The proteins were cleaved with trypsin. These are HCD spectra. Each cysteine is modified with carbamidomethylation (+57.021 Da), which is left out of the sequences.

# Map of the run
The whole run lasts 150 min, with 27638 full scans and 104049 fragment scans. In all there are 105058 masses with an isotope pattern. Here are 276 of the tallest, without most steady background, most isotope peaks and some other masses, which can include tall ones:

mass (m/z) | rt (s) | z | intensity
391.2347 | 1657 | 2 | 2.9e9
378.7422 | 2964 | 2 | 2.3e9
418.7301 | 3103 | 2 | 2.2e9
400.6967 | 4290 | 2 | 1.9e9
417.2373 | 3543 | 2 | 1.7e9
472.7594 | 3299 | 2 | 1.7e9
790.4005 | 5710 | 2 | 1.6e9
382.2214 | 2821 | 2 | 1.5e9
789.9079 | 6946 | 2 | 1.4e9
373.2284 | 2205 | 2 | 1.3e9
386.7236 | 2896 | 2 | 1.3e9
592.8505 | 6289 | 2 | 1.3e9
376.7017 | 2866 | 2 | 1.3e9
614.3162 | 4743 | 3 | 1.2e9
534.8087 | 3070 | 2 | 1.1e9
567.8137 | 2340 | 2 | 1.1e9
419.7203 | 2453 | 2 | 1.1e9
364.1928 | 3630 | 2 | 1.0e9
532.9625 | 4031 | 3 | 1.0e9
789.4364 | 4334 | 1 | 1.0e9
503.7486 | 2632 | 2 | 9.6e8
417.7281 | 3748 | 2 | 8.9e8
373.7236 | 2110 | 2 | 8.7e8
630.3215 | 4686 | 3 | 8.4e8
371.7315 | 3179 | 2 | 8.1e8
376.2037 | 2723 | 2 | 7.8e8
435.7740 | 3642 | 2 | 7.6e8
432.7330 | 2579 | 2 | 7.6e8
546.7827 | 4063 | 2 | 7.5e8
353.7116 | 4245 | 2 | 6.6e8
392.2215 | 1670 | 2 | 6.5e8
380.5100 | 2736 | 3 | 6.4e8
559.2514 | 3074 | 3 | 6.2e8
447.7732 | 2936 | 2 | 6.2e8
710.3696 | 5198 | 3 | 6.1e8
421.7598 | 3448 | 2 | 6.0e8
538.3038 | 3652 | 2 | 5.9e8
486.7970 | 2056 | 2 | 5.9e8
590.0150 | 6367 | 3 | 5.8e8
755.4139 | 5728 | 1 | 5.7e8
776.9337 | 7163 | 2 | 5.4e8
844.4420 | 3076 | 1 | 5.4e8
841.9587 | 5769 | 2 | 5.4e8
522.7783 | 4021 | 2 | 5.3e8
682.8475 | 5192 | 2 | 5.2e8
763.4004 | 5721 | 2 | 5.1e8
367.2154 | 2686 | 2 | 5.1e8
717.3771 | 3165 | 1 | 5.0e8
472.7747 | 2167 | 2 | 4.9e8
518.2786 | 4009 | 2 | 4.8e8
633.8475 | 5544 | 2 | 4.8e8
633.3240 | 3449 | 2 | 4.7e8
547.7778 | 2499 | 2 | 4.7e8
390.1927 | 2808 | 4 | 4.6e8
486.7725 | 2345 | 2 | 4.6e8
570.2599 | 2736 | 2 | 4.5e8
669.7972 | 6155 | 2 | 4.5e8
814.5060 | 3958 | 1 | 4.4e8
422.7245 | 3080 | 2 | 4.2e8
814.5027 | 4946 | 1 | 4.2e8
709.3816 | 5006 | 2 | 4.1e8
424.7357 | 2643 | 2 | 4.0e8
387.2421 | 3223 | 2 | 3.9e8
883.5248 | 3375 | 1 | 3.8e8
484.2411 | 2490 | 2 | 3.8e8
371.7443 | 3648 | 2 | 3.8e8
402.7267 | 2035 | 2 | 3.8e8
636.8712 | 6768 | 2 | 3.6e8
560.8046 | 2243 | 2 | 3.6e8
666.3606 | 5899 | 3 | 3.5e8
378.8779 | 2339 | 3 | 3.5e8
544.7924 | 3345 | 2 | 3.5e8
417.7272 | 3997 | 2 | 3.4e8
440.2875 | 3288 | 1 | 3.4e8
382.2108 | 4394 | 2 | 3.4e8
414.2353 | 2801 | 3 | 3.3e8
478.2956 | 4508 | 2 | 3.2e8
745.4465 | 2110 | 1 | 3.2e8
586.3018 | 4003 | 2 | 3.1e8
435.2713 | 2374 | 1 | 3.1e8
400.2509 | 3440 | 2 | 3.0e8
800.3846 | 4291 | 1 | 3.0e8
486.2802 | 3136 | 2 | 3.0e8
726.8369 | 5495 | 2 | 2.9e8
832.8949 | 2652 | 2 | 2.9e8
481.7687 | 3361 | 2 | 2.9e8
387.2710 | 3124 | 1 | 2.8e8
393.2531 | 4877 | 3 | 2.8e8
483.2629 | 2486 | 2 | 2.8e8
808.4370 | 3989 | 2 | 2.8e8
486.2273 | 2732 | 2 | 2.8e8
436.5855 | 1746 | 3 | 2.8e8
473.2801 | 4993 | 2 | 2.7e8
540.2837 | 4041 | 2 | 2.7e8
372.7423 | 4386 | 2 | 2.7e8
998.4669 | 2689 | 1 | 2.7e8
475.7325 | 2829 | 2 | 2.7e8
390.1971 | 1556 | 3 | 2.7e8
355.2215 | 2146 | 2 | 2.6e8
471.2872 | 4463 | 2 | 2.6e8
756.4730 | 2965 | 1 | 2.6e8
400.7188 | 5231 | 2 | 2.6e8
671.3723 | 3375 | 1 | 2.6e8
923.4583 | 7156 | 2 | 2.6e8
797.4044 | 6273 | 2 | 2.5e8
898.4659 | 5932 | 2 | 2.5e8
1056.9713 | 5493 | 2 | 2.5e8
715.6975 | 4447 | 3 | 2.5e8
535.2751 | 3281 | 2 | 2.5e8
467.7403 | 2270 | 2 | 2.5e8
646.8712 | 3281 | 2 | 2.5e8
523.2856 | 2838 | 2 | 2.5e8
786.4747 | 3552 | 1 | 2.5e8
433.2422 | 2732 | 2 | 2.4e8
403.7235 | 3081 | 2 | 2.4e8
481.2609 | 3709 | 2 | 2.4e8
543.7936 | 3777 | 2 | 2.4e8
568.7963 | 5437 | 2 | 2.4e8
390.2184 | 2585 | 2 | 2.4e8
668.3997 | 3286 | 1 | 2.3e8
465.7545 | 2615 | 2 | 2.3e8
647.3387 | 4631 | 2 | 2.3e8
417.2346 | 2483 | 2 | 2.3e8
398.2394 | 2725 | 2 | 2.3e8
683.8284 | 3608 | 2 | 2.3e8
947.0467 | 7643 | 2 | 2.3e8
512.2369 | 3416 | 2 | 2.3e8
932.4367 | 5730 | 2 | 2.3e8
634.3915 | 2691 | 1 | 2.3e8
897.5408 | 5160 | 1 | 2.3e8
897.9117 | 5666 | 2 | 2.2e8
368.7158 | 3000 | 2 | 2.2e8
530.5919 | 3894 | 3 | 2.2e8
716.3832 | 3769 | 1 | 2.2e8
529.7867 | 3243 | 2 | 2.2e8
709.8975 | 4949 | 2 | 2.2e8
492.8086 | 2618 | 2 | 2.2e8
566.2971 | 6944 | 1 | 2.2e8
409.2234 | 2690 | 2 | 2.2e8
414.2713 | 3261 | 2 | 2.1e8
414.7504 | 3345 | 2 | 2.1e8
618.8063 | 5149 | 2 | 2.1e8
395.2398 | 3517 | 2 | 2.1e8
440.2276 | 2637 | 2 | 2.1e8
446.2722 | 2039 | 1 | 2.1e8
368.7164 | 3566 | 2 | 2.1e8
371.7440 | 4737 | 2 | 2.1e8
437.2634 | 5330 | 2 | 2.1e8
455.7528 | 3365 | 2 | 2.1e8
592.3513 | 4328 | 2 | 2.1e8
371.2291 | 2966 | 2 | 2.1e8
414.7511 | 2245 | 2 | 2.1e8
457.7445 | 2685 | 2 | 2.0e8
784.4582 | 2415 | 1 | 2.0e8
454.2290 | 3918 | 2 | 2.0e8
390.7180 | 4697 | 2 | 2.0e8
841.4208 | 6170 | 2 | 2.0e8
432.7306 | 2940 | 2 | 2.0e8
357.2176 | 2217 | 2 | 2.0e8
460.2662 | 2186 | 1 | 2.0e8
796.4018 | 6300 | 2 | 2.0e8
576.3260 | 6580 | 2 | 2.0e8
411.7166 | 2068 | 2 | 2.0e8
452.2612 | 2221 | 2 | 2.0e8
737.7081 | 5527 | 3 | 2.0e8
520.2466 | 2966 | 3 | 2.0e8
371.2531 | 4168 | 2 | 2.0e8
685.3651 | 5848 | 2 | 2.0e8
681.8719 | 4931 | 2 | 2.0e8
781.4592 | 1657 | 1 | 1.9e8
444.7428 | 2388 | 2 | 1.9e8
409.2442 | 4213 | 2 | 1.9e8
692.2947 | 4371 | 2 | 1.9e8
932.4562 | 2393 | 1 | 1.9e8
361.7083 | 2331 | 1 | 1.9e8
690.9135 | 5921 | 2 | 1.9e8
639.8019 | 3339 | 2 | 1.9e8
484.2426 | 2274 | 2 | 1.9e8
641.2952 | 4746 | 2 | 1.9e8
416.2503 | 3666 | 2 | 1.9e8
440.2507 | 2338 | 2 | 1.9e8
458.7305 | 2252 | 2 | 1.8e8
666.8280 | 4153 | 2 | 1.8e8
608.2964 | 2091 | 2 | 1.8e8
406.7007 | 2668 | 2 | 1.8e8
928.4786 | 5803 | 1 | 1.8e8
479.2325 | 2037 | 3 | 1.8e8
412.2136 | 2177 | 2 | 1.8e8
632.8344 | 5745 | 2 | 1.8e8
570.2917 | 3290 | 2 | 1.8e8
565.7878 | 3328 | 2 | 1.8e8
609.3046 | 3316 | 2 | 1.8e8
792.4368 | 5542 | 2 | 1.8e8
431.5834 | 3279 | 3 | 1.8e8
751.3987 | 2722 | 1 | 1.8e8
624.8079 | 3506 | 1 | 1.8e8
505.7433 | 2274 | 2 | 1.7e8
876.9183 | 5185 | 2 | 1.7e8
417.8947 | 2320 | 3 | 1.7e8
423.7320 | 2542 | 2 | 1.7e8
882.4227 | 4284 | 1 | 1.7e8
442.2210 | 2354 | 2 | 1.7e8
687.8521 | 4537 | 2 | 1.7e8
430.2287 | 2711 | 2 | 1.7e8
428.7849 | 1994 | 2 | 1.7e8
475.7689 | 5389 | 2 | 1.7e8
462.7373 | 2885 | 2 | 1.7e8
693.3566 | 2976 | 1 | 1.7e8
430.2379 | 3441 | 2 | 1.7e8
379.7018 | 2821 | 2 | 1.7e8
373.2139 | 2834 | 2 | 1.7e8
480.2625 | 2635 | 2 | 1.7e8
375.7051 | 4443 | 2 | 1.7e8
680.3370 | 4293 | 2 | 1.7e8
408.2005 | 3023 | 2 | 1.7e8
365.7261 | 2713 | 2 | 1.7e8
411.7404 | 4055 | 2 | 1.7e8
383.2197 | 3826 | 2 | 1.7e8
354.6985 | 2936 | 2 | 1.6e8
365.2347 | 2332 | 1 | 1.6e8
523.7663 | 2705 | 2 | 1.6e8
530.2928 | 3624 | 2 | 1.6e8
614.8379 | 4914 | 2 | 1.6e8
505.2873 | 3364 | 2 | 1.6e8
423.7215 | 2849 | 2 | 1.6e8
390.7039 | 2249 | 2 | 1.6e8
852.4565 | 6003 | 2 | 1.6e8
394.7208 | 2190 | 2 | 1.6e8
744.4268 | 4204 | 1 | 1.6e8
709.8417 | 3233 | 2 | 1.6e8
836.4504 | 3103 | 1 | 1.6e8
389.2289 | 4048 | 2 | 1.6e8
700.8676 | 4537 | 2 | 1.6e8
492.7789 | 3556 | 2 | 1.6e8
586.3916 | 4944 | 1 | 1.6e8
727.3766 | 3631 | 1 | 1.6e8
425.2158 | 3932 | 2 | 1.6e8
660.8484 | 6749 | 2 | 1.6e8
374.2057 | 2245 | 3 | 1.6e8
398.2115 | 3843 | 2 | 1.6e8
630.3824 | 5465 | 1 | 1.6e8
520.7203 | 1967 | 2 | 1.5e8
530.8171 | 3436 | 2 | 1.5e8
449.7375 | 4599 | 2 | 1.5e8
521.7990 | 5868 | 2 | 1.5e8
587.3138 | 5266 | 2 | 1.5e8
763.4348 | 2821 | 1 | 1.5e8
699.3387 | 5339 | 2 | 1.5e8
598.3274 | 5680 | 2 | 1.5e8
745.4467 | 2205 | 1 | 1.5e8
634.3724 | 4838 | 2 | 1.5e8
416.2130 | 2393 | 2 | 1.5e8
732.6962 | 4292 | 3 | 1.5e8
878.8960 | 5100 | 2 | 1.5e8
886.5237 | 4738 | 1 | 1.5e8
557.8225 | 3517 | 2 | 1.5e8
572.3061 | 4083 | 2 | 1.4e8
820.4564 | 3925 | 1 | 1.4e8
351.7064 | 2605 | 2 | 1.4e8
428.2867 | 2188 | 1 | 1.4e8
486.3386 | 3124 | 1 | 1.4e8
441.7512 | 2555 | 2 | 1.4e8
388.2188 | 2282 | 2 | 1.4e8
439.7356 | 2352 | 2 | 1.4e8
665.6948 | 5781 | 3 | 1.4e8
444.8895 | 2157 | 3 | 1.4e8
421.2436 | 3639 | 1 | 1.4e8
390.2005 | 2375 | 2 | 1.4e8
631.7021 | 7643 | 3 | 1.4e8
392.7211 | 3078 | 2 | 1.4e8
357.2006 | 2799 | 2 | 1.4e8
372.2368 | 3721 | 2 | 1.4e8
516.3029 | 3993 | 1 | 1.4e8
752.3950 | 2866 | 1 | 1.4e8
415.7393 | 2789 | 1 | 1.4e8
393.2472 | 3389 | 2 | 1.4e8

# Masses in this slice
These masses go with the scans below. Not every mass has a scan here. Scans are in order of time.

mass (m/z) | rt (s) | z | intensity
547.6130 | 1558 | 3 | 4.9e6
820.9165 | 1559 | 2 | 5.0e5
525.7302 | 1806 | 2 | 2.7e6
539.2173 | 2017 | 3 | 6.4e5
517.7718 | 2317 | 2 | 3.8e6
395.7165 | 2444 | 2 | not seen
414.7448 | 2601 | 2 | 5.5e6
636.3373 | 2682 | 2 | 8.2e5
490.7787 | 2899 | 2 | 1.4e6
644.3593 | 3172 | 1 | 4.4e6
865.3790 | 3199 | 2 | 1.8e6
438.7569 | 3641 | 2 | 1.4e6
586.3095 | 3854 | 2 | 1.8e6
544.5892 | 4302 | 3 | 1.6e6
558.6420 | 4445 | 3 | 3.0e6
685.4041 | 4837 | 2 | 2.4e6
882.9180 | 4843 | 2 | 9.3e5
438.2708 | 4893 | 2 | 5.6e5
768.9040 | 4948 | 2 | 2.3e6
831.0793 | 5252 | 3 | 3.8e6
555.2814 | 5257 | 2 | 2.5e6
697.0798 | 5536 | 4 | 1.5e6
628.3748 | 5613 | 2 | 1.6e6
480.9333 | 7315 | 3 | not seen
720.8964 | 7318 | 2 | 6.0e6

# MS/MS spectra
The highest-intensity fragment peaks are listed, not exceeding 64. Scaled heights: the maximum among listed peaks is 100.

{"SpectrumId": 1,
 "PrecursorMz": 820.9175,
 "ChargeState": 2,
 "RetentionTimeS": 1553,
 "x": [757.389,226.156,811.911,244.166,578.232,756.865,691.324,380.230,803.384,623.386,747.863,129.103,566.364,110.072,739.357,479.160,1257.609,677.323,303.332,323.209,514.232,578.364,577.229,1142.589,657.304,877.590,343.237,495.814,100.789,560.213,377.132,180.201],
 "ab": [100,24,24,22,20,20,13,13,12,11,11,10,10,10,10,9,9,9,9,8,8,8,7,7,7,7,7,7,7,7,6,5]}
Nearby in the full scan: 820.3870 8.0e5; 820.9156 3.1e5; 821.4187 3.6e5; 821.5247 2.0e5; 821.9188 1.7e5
Fragment matches: y10 at 1142.589 | y11 +D at 1257.609 | y14++ +PSA at 756.865 | b2 +KP at 226.156 | b13++ at 691.324 | b14++ +L at 747.863 | y1-H2O at 129.103 | y3-NH3 at 380.230 | b14-NH3++ at 739.357 | precursor-H2O++ at 811.911 | immonium H at 110.072
Likeliest peptide: KPSADSTEATQQHLK, probability 90%

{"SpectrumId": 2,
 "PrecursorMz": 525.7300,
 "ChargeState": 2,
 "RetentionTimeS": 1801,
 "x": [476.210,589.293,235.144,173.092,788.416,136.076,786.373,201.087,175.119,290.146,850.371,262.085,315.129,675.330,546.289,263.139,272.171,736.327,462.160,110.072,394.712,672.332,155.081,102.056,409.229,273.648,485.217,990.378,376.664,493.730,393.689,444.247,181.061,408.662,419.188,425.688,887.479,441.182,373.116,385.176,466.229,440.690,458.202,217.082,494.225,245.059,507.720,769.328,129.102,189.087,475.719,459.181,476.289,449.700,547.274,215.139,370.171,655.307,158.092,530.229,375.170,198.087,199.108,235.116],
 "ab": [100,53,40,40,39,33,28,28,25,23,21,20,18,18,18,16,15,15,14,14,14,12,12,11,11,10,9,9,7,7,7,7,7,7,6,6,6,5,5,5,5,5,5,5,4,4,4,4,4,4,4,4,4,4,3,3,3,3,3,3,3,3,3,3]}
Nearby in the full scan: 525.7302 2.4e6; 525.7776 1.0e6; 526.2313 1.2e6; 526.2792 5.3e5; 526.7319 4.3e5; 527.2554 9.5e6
Fragment matches: y1 +R at 175.119 | y2 +D at 290.146 | y3 +E at 419.188 | y4 +G at 476.210 | y5 +I at 589.293 | y6 +M[Oxidation] at 736.327 | y7 +N at 850.371 | y7++ at 425.688 | b2 +AE at 201.087 | b3 +N at 315.129 | b4 +M[Oxidation] at 462.160 | y1-NH3 at 158.092 | y4-H2O at 458.202 | y4-NH3 at 459.181 | y6-CH4SO at 672.332 | y7-CH4SO at 786.373 | y7-CH4SO++ at 393.689 | a2 at 173.092 | precursor-CH4SO++ at 493.730 | int NM[Oxidation] at 262.085 | int NM[Oxidation]I at 375.170 | immonium E at 102.056
Likeliest peptide: AENM[Oxidation]IGEDR, probability 99%

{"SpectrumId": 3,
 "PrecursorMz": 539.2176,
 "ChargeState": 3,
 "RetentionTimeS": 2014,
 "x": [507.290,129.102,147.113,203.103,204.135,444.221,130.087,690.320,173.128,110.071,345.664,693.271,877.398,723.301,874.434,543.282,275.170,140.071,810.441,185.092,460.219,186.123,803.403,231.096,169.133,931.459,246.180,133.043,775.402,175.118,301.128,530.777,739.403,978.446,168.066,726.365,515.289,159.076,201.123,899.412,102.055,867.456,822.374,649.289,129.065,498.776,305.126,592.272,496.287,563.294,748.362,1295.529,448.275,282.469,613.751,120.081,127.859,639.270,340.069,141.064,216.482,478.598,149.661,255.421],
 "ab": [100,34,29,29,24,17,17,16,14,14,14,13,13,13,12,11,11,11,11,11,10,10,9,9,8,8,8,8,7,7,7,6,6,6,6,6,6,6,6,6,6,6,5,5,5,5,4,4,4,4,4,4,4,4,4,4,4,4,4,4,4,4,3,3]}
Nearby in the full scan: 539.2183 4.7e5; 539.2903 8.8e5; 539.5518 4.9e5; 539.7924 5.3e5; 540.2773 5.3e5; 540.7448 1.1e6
Fragment matches: y1 +K at 147.113 | y2 +V at 246.180 | y4 +TT at 448.275 | y5 +D at 563.294 | y6 +Y at 726.365 | y8 +DH at 978.446 | y11++ +CSC at 693.271 | b2 +TE at 231.096 | y1-H2O at 129.102 | y1-NH3 at 130.087 | a2 at 203.103 | immonium E at 102.055 | immonium H at 110.071 | immonium C(cam) at 133.043
Likeliest peptide: TECSCDHYDTTVK, probability 99%

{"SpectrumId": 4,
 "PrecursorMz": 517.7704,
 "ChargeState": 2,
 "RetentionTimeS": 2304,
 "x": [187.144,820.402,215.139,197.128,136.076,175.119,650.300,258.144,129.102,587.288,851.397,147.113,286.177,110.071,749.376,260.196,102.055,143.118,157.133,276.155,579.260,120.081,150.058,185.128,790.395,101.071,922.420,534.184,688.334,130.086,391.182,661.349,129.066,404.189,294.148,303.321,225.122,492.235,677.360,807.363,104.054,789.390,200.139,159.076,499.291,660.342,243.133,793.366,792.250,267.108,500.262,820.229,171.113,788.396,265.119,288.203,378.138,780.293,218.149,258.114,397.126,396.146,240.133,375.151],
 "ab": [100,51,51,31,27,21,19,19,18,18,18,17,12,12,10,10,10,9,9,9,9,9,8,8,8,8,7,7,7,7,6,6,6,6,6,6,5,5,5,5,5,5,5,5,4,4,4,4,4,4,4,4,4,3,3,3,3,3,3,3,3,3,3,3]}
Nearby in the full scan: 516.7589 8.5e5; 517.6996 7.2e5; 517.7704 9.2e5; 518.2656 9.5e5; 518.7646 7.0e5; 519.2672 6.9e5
Fragment matches: y1 +K at 147.113 | y2 +E at 276.155 | y3 +D at 391.182 | y4 +T at 492.235 | y5 +S at 579.260 | y6 +A at 650.300 | y7 +V at 749.376 | y8 +A at 820.402 | b2 +TI at 215.139 | b3 +A at 286.177 | y1-H2O at 129.102 | y1-NH3 at 130.086 | y2-H2O at 258.144 | b2-H2O at 197.128 | a2 at 187.144 | int AV-CO at 143.118 | int IA-CO at 157.133 | int AS at 159.076 | int AV at 171.113 | int IA at 185.128 | int ASTD at 375.151 | immonium E at 102.055
Likeliest peptide: TIAVASTDEK, probability 99%

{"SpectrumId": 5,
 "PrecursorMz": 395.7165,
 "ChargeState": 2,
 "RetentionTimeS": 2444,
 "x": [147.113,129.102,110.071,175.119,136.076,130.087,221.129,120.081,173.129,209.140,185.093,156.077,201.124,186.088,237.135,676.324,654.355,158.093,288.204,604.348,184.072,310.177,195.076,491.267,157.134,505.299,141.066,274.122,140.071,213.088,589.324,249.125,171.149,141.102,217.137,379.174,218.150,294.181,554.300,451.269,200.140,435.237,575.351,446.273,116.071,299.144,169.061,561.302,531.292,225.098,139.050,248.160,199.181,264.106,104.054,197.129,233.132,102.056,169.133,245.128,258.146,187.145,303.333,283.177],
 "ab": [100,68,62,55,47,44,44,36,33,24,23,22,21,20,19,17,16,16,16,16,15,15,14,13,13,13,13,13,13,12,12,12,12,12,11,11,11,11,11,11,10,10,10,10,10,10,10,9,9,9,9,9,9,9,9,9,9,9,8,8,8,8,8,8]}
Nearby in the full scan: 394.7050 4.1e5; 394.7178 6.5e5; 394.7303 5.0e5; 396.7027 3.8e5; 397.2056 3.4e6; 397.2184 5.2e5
Fragment matches: y1 +K at 147.113 | y2 +A at 218.150 | y4 +CL at 491.267 | y5 +I at 604.348 | b2 +AN at 186.088 | y1-H2O at 129.102 | y1-NH3 at 130.087 | y2-H2O at 200.140 | y2-NH3 at 201.124 | b2-NH3 at 169.061 | a2 at 158.093
Likeliest peptide: ANICLAK at M+1, probability 90%

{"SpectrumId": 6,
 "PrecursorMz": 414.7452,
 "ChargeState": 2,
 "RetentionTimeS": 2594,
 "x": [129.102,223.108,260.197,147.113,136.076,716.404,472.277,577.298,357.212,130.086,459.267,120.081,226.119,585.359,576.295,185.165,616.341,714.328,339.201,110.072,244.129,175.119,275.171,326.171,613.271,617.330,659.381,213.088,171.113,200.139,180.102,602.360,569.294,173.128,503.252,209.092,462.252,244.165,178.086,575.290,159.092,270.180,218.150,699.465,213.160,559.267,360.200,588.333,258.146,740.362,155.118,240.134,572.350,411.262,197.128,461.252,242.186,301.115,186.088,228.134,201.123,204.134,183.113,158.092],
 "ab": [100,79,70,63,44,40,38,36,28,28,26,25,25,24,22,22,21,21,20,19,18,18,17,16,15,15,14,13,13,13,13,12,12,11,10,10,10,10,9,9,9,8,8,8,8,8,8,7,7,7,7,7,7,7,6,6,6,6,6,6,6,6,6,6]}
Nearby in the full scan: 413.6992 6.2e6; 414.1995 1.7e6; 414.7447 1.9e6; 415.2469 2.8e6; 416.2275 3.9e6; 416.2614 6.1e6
Fragment matches: y1 +K at 147.113 | y2 +I at 260.197 | y4 +PD at 472.277 | y5 +L at 585.359 | b2 +DK at 244.129 | b3 +L at 357.212 | b5 +PD at 569.294 | y1-H2O at 129.102 | y1-NH3 at 130.086 | y2-H2O at 242.186 | b2-H2O at 226.119 | b3-H2O at 339.201 | int LPD at 326.171
Likeliest peptide: DKLPDIK, probability 95%

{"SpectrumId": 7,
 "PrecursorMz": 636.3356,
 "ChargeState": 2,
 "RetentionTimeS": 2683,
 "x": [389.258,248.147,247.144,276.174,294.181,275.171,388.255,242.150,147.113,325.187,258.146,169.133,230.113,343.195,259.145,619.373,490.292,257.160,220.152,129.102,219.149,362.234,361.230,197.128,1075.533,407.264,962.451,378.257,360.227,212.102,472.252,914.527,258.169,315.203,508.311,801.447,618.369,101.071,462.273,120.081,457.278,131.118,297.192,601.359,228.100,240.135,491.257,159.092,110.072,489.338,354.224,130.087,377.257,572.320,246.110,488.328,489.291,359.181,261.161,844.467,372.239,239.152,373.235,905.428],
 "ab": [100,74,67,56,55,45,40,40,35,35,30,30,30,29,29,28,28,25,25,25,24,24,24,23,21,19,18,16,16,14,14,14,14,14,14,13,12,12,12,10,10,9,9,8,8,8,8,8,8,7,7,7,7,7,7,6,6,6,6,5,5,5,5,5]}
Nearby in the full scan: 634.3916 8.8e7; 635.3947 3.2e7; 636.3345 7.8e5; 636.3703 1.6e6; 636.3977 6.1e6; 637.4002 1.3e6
Fragment matches: y1 +K at 147.113 | y8 at 905.428 | y9 +G at 962.451 | y10 +I at 1075.533 | b2 +PV at 197.128 | y1-H2O at 129.102 | y1-NH3 at 130.087 | y2-H2O at 258.146 | a2 at 169.133
Likeliest peptide: PVIGNNSVTNEK, probability 75%; or none of these, probability 25%

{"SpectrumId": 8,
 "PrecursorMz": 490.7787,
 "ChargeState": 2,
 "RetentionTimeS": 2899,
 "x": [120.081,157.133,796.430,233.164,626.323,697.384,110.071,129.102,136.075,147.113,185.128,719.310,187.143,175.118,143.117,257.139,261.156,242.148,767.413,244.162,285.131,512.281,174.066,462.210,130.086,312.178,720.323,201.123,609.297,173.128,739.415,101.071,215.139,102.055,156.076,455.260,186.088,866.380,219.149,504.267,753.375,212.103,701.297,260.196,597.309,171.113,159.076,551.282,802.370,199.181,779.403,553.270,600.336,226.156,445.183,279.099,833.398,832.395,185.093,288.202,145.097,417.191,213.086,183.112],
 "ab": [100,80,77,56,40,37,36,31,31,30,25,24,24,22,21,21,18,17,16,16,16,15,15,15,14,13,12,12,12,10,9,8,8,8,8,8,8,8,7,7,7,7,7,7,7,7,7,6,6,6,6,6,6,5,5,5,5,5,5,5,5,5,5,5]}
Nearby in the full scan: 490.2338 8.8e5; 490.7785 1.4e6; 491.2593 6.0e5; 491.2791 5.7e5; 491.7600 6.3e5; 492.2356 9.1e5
Fragment matches: y1 +K at 147.113 | y2 +P at 244.162 | y4 +PN at 455.260 | y5 +G at 512.281 | y6 +N at 626.323 | y7 +I at 739.415 | y8 +G at 796.430 | b2 +AI at 185.128 | b3 +G at 242.148 | y1-H2O at 129.102 | y1-NH3 at 130.086 | y2-H2O at 226.156 | y6-NH3 at 609.297 | y8-NH3 at 779.403 | a2 at 157.133
Likeliest peptide: AIGINGPNPK, probability 99%

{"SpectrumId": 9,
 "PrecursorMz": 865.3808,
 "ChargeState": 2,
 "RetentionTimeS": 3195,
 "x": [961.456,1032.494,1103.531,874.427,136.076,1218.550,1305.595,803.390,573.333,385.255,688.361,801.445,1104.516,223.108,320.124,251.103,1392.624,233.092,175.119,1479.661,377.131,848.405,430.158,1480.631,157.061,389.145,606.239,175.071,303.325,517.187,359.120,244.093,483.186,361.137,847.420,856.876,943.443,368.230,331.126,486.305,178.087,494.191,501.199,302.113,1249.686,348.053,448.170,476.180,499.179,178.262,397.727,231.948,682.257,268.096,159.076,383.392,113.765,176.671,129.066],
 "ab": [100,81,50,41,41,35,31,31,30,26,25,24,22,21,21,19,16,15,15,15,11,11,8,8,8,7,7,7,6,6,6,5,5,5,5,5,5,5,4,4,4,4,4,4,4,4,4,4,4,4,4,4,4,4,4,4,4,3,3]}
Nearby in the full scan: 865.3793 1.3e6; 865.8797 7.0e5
Fragment matches: y1 +R at 175.119 | y3 +PL at 385.255 | y4 +T at 486.305 | y5 +S at 573.333 | y6 +D at 688.361 | y7 +D at 803.390 | y8 +A at 874.427 | y9 +S at 961.456 | y10 +A at 1032.494 | y11 +A at 1103.531 | y12 +D at 1218.550 | y13 +S at 1305.595 | y14 +S at 1392.624 | y15 +S at 1479.661 | b2 +YS at 251.103 | y3-NH3 at 368.230 | y9-H2O at 943.443 | b2-H2O at 233.092 | b3-H2O at 320.124 | b5-H2O at 494.191 | a2 at 223.108 | int SS-H2O at 157.061 | int AS at 159.076 | int SS at 175.071 | int SSDA at 361.137 | int SSSD at 377.131 | immonium Y at 136.076
Likeliest peptide: YSSSSDAASADDSTPLR, probability 99%

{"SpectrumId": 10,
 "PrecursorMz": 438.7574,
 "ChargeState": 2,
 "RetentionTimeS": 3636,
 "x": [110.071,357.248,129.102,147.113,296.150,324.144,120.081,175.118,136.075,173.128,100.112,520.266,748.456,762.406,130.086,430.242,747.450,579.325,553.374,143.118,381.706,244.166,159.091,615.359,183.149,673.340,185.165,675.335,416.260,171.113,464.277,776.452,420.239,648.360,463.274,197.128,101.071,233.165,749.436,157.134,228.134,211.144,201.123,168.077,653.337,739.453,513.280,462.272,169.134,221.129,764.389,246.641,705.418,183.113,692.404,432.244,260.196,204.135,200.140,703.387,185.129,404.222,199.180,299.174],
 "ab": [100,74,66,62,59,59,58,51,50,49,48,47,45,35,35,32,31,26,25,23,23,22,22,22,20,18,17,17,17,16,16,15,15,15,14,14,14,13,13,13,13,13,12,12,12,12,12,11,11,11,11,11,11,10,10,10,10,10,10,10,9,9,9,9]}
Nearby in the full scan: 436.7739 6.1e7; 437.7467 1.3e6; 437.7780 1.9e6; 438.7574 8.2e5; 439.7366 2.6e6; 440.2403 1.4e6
Fragment matches: y1 +K at 147.113 | y2 +L at 260.196 | y3 +P at 357.248 | y5 +PV at 553.374 | y6 +W at 739.453 | b2 +HW at 324.144 | b4 +PV at 520.266 | y1-H2O at 129.102 | y1-NH3 at 130.086 | a2 at 296.150 | precursor-NH3++ at 430.242 | immonium H at 110.071 | immonium W at 159.091
Likeliest peptide: HWPVPLK, probability 95%

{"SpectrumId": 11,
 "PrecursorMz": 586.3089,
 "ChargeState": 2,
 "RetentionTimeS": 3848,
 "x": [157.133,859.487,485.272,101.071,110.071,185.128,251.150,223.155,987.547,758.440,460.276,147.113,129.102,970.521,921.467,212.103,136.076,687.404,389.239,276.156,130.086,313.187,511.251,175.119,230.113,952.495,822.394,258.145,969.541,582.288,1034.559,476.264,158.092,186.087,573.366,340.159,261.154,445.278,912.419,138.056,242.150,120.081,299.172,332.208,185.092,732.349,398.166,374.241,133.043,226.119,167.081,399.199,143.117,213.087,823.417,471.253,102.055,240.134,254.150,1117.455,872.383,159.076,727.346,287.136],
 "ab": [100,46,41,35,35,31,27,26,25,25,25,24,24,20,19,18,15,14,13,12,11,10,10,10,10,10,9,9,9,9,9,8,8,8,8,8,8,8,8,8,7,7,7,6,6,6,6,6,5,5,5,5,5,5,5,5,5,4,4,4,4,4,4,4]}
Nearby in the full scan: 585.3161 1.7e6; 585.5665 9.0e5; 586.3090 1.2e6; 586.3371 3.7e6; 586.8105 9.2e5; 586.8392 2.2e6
Fragment matches: y1 +K at 147.113 | y3 +NI at 374.241 | y4 +A at 445.278 | y7 +FDD at 822.394 | y8 +V at 921.467 | y9 +L at 1034.559 | b2 +HL at 251.150 | b6 at 727.346 | b8 +AN at 912.419 | y1-H2O at 129.102 | y1-NH3 at 130.086 | b3-H2O at 332.208 | a2 at 223.155 | int ANI at 299.172 | immonium H at 110.071 | immonium F at 120.081
Likeliest peptide: HLVFDDANIK, probability 99%

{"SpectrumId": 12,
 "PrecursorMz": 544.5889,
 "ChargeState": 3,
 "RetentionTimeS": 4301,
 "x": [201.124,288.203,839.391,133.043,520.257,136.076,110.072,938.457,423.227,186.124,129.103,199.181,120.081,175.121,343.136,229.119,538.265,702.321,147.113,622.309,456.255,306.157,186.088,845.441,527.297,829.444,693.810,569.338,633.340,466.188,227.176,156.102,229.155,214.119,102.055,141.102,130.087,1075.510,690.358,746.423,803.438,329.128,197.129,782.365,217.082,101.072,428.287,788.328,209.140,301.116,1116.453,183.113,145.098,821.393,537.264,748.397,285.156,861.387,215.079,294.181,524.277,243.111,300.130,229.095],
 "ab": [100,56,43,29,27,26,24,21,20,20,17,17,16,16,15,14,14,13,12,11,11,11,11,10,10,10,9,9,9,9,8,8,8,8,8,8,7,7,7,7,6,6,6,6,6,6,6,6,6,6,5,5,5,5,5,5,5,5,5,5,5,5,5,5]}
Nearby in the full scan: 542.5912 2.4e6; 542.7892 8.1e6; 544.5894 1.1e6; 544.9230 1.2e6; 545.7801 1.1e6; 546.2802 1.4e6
Fragment matches: y1 +R at 175.121 | y2 +L at 288.203 | y6 at 782.365 | y7 +G at 839.391 | y8 +V at 938.457 | y9 +H at 1075.510 | y9++ at 538.265 | y11++ +PA at 622.309 | y12++ +C at 702.321 | b2 +DI at 229.119 | y7-H2O at 821.393 | y12-NH3++ at 693.810 | a2 at 201.124 | int PAH at 306.157 | int CPA at 329.128 | int CPAH at 466.188 | immonium E at 102.055 | immonium H at 110.072 | immonium C(cam) at 133.043 | immonium Y at 136.076
Likeliest peptide: DICPAHVGSYEDLR, probability 99%

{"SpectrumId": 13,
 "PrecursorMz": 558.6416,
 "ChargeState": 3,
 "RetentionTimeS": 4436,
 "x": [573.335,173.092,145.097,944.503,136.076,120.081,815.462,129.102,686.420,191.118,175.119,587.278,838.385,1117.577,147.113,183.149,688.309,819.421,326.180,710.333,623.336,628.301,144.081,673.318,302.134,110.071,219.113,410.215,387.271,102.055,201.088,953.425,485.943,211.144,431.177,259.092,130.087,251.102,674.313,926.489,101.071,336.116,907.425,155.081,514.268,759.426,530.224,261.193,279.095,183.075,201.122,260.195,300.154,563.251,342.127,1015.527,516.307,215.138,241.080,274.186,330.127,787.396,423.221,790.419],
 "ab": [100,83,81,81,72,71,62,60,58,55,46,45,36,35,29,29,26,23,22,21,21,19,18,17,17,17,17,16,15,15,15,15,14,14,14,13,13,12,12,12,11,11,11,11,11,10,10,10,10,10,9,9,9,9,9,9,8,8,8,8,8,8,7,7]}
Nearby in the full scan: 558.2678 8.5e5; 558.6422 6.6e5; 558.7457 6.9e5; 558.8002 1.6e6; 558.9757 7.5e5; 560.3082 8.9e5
Fragment matches: y1 +K at 147.113 | y2 +L at 260.195 | y8 at 907.425 | y10 +PI at 1117.577 | y11++ +K at 623.336 | y13+++ +PI at 485.943 | b2 +AF at 219.113 | y1-H2O at 129.102 | y1-NH3 at 130.087 | y5-H2O at 573.335 | a2 at 191.118 | immonium E at 102.055 | immonium F at 120.081
Likeliest peptide: AFPIKPISNDETTLK, probability 85%; or none of these, probability 15%

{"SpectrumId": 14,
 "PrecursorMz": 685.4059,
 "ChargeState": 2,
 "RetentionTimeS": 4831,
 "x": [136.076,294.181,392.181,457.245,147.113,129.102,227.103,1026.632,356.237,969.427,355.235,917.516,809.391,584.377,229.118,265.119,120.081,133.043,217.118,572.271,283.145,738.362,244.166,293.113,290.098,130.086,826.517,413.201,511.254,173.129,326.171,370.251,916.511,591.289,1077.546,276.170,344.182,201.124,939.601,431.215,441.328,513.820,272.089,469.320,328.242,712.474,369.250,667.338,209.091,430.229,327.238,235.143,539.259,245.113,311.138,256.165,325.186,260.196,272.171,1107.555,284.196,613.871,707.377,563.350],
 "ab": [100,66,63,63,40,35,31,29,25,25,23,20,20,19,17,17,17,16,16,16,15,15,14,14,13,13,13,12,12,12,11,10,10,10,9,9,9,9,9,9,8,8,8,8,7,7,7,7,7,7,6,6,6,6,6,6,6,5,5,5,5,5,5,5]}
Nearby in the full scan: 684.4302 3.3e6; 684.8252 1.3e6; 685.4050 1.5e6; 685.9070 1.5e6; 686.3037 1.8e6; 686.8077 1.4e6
Fragment matches: y1 +K at 147.113 | y2 +L at 260.196 | y5 +PNL at 584.377 | y6 +K at 712.474 | y7 +N at 826.517 | y8 +I at 939.601 | y9 +S at 1026.632 | y9++ at 513.820 | y10++ +V at 563.350 | y11++ +T at 613.871 | b2 +[Acetyl]-TT at 245.113 | b3 +V at 344.182 | b4 +S at 431.215 | y1-H2O at 129.102 | y1-NH3 at 130.086 | b2-H2O at 227.103 | b3-H2O at 326.171 | b4-H2O at 413.201 | a2 at 217.118 | int PNL at 325.186
Likeliest peptide: [Acetyl]-TTVSINKPNLLK, probability 99%
Another precursor seems to contribute: SSDLCAFSTMPR (2+, m/z 686.31): y2 at 272.171 | b3 at 290.098 | y5 at 591.289 | y6 at 738.362 | y8 at 969.427

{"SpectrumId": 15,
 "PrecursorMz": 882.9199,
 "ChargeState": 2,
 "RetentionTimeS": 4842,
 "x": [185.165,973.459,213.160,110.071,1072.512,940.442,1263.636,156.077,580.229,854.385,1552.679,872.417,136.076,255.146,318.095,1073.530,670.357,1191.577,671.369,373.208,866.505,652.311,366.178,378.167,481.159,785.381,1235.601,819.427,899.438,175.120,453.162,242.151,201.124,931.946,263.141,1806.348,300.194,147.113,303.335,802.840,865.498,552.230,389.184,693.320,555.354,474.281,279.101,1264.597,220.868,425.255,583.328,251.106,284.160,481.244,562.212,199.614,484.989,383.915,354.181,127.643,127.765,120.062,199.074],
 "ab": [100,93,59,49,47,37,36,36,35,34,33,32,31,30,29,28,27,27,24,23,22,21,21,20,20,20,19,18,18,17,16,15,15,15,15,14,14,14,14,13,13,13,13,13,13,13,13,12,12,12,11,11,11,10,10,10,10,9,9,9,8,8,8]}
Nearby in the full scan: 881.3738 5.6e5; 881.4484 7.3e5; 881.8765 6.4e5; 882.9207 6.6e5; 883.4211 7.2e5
Fragment matches: y1 +H at 156.077 | y2 +V at 255.146 | y4 +GI at 425.255 | y6 +GT at 583.328 | y7 +S at 670.357 | y8 +D at 785.381 | y9 +S at 872.417 | y10 +T at 973.459 | y11 +V at 1072.512 | y12 +Y at 1235.601 | y15 +SDD at 1552.679 | b2 +VI at 213.160 | b3 +S at 300.194 | b6 +DDY at 693.320 | a2 at 185.165 | int IS at 201.124 | int DY-CO at 251.106 | int YV at 263.141 | int DY at 279.101 | int SDD at 318.095 | int DYV at 378.167 | int SDDY at 481.159 | immonium H at 110.071 | immonium Y at 136.076
Likeliest peptide: VISDDYVTSDSGTGIVH, probability 99%

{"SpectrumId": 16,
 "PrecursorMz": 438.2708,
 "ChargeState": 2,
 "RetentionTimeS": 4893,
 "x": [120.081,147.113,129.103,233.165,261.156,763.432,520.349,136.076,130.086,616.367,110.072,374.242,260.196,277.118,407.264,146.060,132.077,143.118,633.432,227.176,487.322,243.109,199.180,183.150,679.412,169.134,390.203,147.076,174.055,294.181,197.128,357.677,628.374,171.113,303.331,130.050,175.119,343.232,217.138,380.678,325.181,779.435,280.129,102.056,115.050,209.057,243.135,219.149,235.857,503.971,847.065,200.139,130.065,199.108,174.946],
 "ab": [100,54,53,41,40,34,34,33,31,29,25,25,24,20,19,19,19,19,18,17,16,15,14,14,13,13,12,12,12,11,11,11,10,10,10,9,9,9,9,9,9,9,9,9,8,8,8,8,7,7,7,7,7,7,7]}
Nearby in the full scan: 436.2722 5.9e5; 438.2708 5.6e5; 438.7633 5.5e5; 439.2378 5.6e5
Fragment matches: y1 +K at 147.113 | y2 +L at 260.196 | y3 +F at 407.264 | y4 +L at 520.349 | y5 +I at 633.432 | b2 +NQ at 243.109 | y1-H2O at 129.103 | y1-NH3 at 130.086 | int ILF at 374.242 | immonium F at 120.081
Likeliest peptide: NQILFLK, probability 85%; or none of these, probability 15%

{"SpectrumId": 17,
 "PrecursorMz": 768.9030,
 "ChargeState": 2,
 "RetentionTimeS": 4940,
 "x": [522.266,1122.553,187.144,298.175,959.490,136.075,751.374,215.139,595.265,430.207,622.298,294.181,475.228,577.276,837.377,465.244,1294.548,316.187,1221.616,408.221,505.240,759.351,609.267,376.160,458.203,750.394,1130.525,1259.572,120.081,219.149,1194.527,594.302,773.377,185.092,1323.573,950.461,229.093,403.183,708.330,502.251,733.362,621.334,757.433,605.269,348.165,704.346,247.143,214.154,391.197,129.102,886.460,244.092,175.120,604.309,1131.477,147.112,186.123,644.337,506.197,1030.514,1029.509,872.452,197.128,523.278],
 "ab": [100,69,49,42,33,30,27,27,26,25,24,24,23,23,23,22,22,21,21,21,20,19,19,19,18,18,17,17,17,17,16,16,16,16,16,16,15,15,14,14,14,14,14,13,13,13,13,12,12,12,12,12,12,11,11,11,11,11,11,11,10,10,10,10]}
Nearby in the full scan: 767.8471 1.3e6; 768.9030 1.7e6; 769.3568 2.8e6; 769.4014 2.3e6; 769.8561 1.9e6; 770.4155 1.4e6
Fragment matches: no ion series assigned
Likeliest peptide: not identified

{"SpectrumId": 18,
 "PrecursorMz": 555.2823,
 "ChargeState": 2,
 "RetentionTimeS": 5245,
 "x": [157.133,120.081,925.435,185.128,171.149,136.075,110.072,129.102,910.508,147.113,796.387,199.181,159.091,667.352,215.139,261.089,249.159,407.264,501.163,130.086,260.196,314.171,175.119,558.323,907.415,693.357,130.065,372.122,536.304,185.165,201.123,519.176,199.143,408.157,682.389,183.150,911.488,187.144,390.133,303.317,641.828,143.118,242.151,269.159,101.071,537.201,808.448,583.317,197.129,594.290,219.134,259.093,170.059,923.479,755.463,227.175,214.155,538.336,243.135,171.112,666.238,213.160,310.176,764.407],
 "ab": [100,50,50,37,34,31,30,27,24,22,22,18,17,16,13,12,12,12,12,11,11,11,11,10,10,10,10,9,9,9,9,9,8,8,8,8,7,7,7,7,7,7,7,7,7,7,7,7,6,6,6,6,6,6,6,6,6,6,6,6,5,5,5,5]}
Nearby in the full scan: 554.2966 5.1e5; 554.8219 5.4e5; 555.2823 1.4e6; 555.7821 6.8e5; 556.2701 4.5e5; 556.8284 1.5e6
Fragment matches: y1 +K at 147.113 | y2 +I at 260.196 | y3 +F at 407.264 | y4 +E at 536.304 | y5 +M at 667.352 | y6 +E at 796.387 | y7 +E at 925.435 | b2 +AL at 185.128 | b3 +E at 314.171 | y1-H2O at 129.102 | y1-NH3 at 130.086 | y7-H2O at 907.415 | a2 at 157.133 | int LE-CO at 215.139 | int LE at 243.135 | int EE at 259.093 | int EM at 261.089 | int EEM-H2O at 372.122 | int EEM at 390.133 | int MEF at 408.157 | int EEME at 519.176 | int EMEF at 537.201 | immonium F at 120.081
Likeliest peptide: ALEEMEFIK, probability 99%

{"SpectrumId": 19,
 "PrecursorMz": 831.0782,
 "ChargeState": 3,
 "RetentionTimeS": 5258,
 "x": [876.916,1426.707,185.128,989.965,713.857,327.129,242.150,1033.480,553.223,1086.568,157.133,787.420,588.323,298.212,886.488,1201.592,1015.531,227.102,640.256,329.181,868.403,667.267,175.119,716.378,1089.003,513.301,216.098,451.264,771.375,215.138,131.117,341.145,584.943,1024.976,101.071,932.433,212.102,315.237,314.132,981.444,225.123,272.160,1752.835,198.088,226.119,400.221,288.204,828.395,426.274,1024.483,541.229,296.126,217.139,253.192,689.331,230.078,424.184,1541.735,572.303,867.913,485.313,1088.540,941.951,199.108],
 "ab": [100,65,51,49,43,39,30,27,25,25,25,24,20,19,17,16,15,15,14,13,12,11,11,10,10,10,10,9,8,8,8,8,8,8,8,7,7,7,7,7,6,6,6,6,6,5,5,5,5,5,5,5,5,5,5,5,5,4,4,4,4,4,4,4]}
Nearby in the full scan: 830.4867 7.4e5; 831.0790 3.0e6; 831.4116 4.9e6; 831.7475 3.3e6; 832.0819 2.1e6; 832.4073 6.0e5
Fragment matches: y1 +R at 175.119 | y2 +L at 288.204 | y3 +Y at 451.264 | y4 +H at 588.323 | y5 +Q at 716.378 | y6 +A at 787.420 | y7 +V at 886.488 | y8 +E at 1015.531 | y9 +A at 1086.568 | y10 +D at 1201.592 | y12 +PQ at 1426.707 | y12++ at 713.857 | y13 +D at 1541.735 | y13++ at 771.375 | y14++ +N at 828.395 | y15 +P at 1752.835 | y15++ at 876.916 | y17++ +PE at 989.965 | y18++ +S at 1033.480 | b2 +AL at 185.128 | b3 +L at 298.212 | b4 +Q at 426.274 | b5 +S at 513.301 | y15-H2O++ at 867.913 | y15-NH3++ at 868.403 | y16-H2O++ at 932.433 | y17-NH3++ at 981.444 | y18-H2O++ at 1024.483 | y18-NH3++ at 1024.976 | y19-NH3++ at 1089.003 | a2 at 157.133 | int QS-H2O at 198.088 | int PE-CO at 199.108 | int PN at 212.102 | int QS at 216.098 | int PQ at 226.119 | int PE at 227.102 | int ND at 230.078 | int LQ at 242.150 | int SPE-H2O at 296.126 | int SPE at 314.132 | int PND at 327.129 | int LQS at 329.181 | int EPN at 341.145 | int PNDP at 424.184 | int PEPND at 553.223 | int PNDPQD at 667.267 | immonium Q at 101.071
Likeliest peptide: ALLQSPEPNDPQDAEVAQHYLR, probability 99%

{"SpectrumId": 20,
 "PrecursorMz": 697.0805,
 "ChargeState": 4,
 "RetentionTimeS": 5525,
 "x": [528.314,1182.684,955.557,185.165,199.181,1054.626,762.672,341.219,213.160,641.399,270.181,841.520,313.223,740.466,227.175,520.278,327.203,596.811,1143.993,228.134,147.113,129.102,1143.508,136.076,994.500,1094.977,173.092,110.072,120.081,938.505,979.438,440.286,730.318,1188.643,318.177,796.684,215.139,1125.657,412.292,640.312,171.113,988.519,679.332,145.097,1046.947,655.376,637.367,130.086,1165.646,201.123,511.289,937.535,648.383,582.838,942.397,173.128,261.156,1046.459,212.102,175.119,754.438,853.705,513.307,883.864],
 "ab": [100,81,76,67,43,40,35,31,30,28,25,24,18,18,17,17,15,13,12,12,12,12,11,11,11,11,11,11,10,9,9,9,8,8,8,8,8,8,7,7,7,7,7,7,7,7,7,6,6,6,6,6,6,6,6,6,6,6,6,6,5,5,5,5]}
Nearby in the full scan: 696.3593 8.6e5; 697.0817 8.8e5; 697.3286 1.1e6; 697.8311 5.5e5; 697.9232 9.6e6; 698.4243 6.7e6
Fragment matches: y1 +K at 147.113 | y4 +PFE at 520.278 | y8 at 979.438 | y15++ at 942.397 | y17++ +HA at 1046.459 | y18++ +P at 1094.977 | y18+++ at 730.318 | y19++ +P at 1143.508 | y19+++ at 762.672 | y22+++ +TAT at 853.705 | b2 +IL at 227.175 | y1-H2O at 129.102 | y1-NH3 at 130.086 | a2 at 199.181 | immonium H at 110.072 | immonium F at 120.081
Likeliest peptide: ILTATPPHALFMDCTHDNETPFEK, probability 90%

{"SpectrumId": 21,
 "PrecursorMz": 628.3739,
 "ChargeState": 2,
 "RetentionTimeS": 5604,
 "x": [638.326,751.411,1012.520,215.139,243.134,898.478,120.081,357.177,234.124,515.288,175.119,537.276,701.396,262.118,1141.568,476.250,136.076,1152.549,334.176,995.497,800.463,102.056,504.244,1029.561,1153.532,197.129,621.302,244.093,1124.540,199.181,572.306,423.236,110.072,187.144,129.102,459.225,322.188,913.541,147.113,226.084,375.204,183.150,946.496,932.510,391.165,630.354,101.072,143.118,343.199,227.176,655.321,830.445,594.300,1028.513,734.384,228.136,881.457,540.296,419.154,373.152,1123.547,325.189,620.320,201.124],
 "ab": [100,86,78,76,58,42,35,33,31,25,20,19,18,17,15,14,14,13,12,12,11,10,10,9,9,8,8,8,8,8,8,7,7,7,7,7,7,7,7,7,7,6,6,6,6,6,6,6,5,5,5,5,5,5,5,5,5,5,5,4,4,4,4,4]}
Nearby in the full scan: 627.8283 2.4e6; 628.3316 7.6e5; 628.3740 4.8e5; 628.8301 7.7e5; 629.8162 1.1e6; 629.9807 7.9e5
Fragment matches: y1 +R at 175.119 | y7 at 701.396 | y8 +V at 800.463 | y9 +L at 913.541 | b2 +LT at 215.139 | b3 +Q at 343.199 | b2-H2O at 197.129 | b3-H2O at 325.189 | a2 at 187.144 | immonium Q at 101.072 | immonium E at 102.056
Likeliest peptide: LTQLVGELVGAR, probability 80%; or none of these, probability 20%

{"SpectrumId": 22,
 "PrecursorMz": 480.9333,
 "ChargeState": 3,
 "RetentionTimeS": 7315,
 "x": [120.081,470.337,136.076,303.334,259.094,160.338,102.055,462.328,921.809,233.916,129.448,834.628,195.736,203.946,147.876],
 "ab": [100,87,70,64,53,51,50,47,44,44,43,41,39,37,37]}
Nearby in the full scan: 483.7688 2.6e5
Fragment matches: y4 at 470.337 | b2 +EE at 259.094 | a1 at 102.055
Likeliest peptide: EELEELVEPLLK, probability 60%; or none of these, probability 40%

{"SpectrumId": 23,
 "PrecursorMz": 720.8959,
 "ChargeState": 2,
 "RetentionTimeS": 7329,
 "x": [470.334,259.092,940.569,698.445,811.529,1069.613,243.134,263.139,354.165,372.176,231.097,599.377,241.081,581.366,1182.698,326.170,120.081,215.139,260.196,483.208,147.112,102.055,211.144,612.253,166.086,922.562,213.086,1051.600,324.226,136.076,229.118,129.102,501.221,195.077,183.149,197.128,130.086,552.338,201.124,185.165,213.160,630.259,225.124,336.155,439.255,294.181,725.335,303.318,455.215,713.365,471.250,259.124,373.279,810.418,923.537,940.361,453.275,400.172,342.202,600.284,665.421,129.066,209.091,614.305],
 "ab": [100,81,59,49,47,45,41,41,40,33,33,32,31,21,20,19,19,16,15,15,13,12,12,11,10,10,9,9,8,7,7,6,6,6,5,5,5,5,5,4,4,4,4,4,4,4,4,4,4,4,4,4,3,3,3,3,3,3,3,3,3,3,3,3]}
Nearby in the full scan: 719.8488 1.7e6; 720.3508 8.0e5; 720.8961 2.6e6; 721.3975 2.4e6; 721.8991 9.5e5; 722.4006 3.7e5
Fragment matches: y1 +K at 147.112 | y2 +L at 260.196 | y3 +L at 373.279 | y4 +P at 470.334 | y5 +E at 599.377 | y6 +V at 698.445 | y7 +L at 811.529 | y8 +E at 940.569 | y9 +E at 1069.613 | y10 +L at 1182.698 | b2 +EE at 259.092 | b3 +L at 372.176 | b4 +E at 501.221 | b5 +E at 630.259 | y1-H2O at 129.102 | y1-NH3 at 130.086 | y5-H2O at 581.366 | y8-H2O at 922.562 | y8-NH3 at 923.537 | y9-H2O at 1051.600 | b2-H2O at 241.081 | b3-H2O at 354.165 | b4-H2O at 483.208 | b5-H2O at 612.253 | b6-H2O at 725.335 | a1 at 102.055 | a2 at 231.097 | int PL-CO at 183.149 | int LV-CO at 185.165 | int VE-CO at 201.124 | int PL at 211.144 | int LV at 213.160 | int EL-CO at 215.139 | int EL-H2O at 225.124 | int VE at 229.118 | int EL at 243.134 | int PLL at 324.226 | int VEP at 326.170 | int ELV at 342.202 | int LVEP at 439.255
Likeliest peptide: EELEELVEPLLK, probability 99%

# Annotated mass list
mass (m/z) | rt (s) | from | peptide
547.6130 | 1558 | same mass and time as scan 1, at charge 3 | KPSADSTEATQQHLK
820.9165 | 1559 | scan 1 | KPSADSTEATQQHLK
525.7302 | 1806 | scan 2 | AENM[Oxidation]IGEDR
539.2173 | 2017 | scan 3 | TECSCDHYDTTVK
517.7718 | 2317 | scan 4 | TIAVASTDEK
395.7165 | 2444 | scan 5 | ANICLAK at M+1
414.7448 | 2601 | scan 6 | DKLPDIK
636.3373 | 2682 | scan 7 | PVIGNNSVTNEK (uncertain)
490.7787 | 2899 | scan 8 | AIGINGPNPK
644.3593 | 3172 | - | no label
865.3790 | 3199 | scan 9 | YSSSSDAASADDSTPLR
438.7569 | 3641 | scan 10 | HWPVPLK
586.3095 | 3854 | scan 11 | HLVFDDANIK
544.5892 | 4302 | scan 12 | DICPAHVGSYEDLR
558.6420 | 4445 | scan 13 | AFPIKPISNDETTLK
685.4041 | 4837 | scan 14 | [Acetyl]-TTVSINKPNLLK
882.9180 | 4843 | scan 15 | VISDDYVTSDSGTGIVH
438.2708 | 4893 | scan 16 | NQILFLK
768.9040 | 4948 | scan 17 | no label
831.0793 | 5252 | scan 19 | ALLQSPEPNDPQDAEVAQHYLR
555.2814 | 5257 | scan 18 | ALEEMEFIK
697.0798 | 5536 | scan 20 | ILTATPPHALFMDCTHDNETPFEK
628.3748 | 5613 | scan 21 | LTQLVGELVGAR (uncertain)
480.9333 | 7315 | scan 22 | EELEELVEPLLK (uncertain)
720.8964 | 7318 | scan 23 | EELEELVEPLLK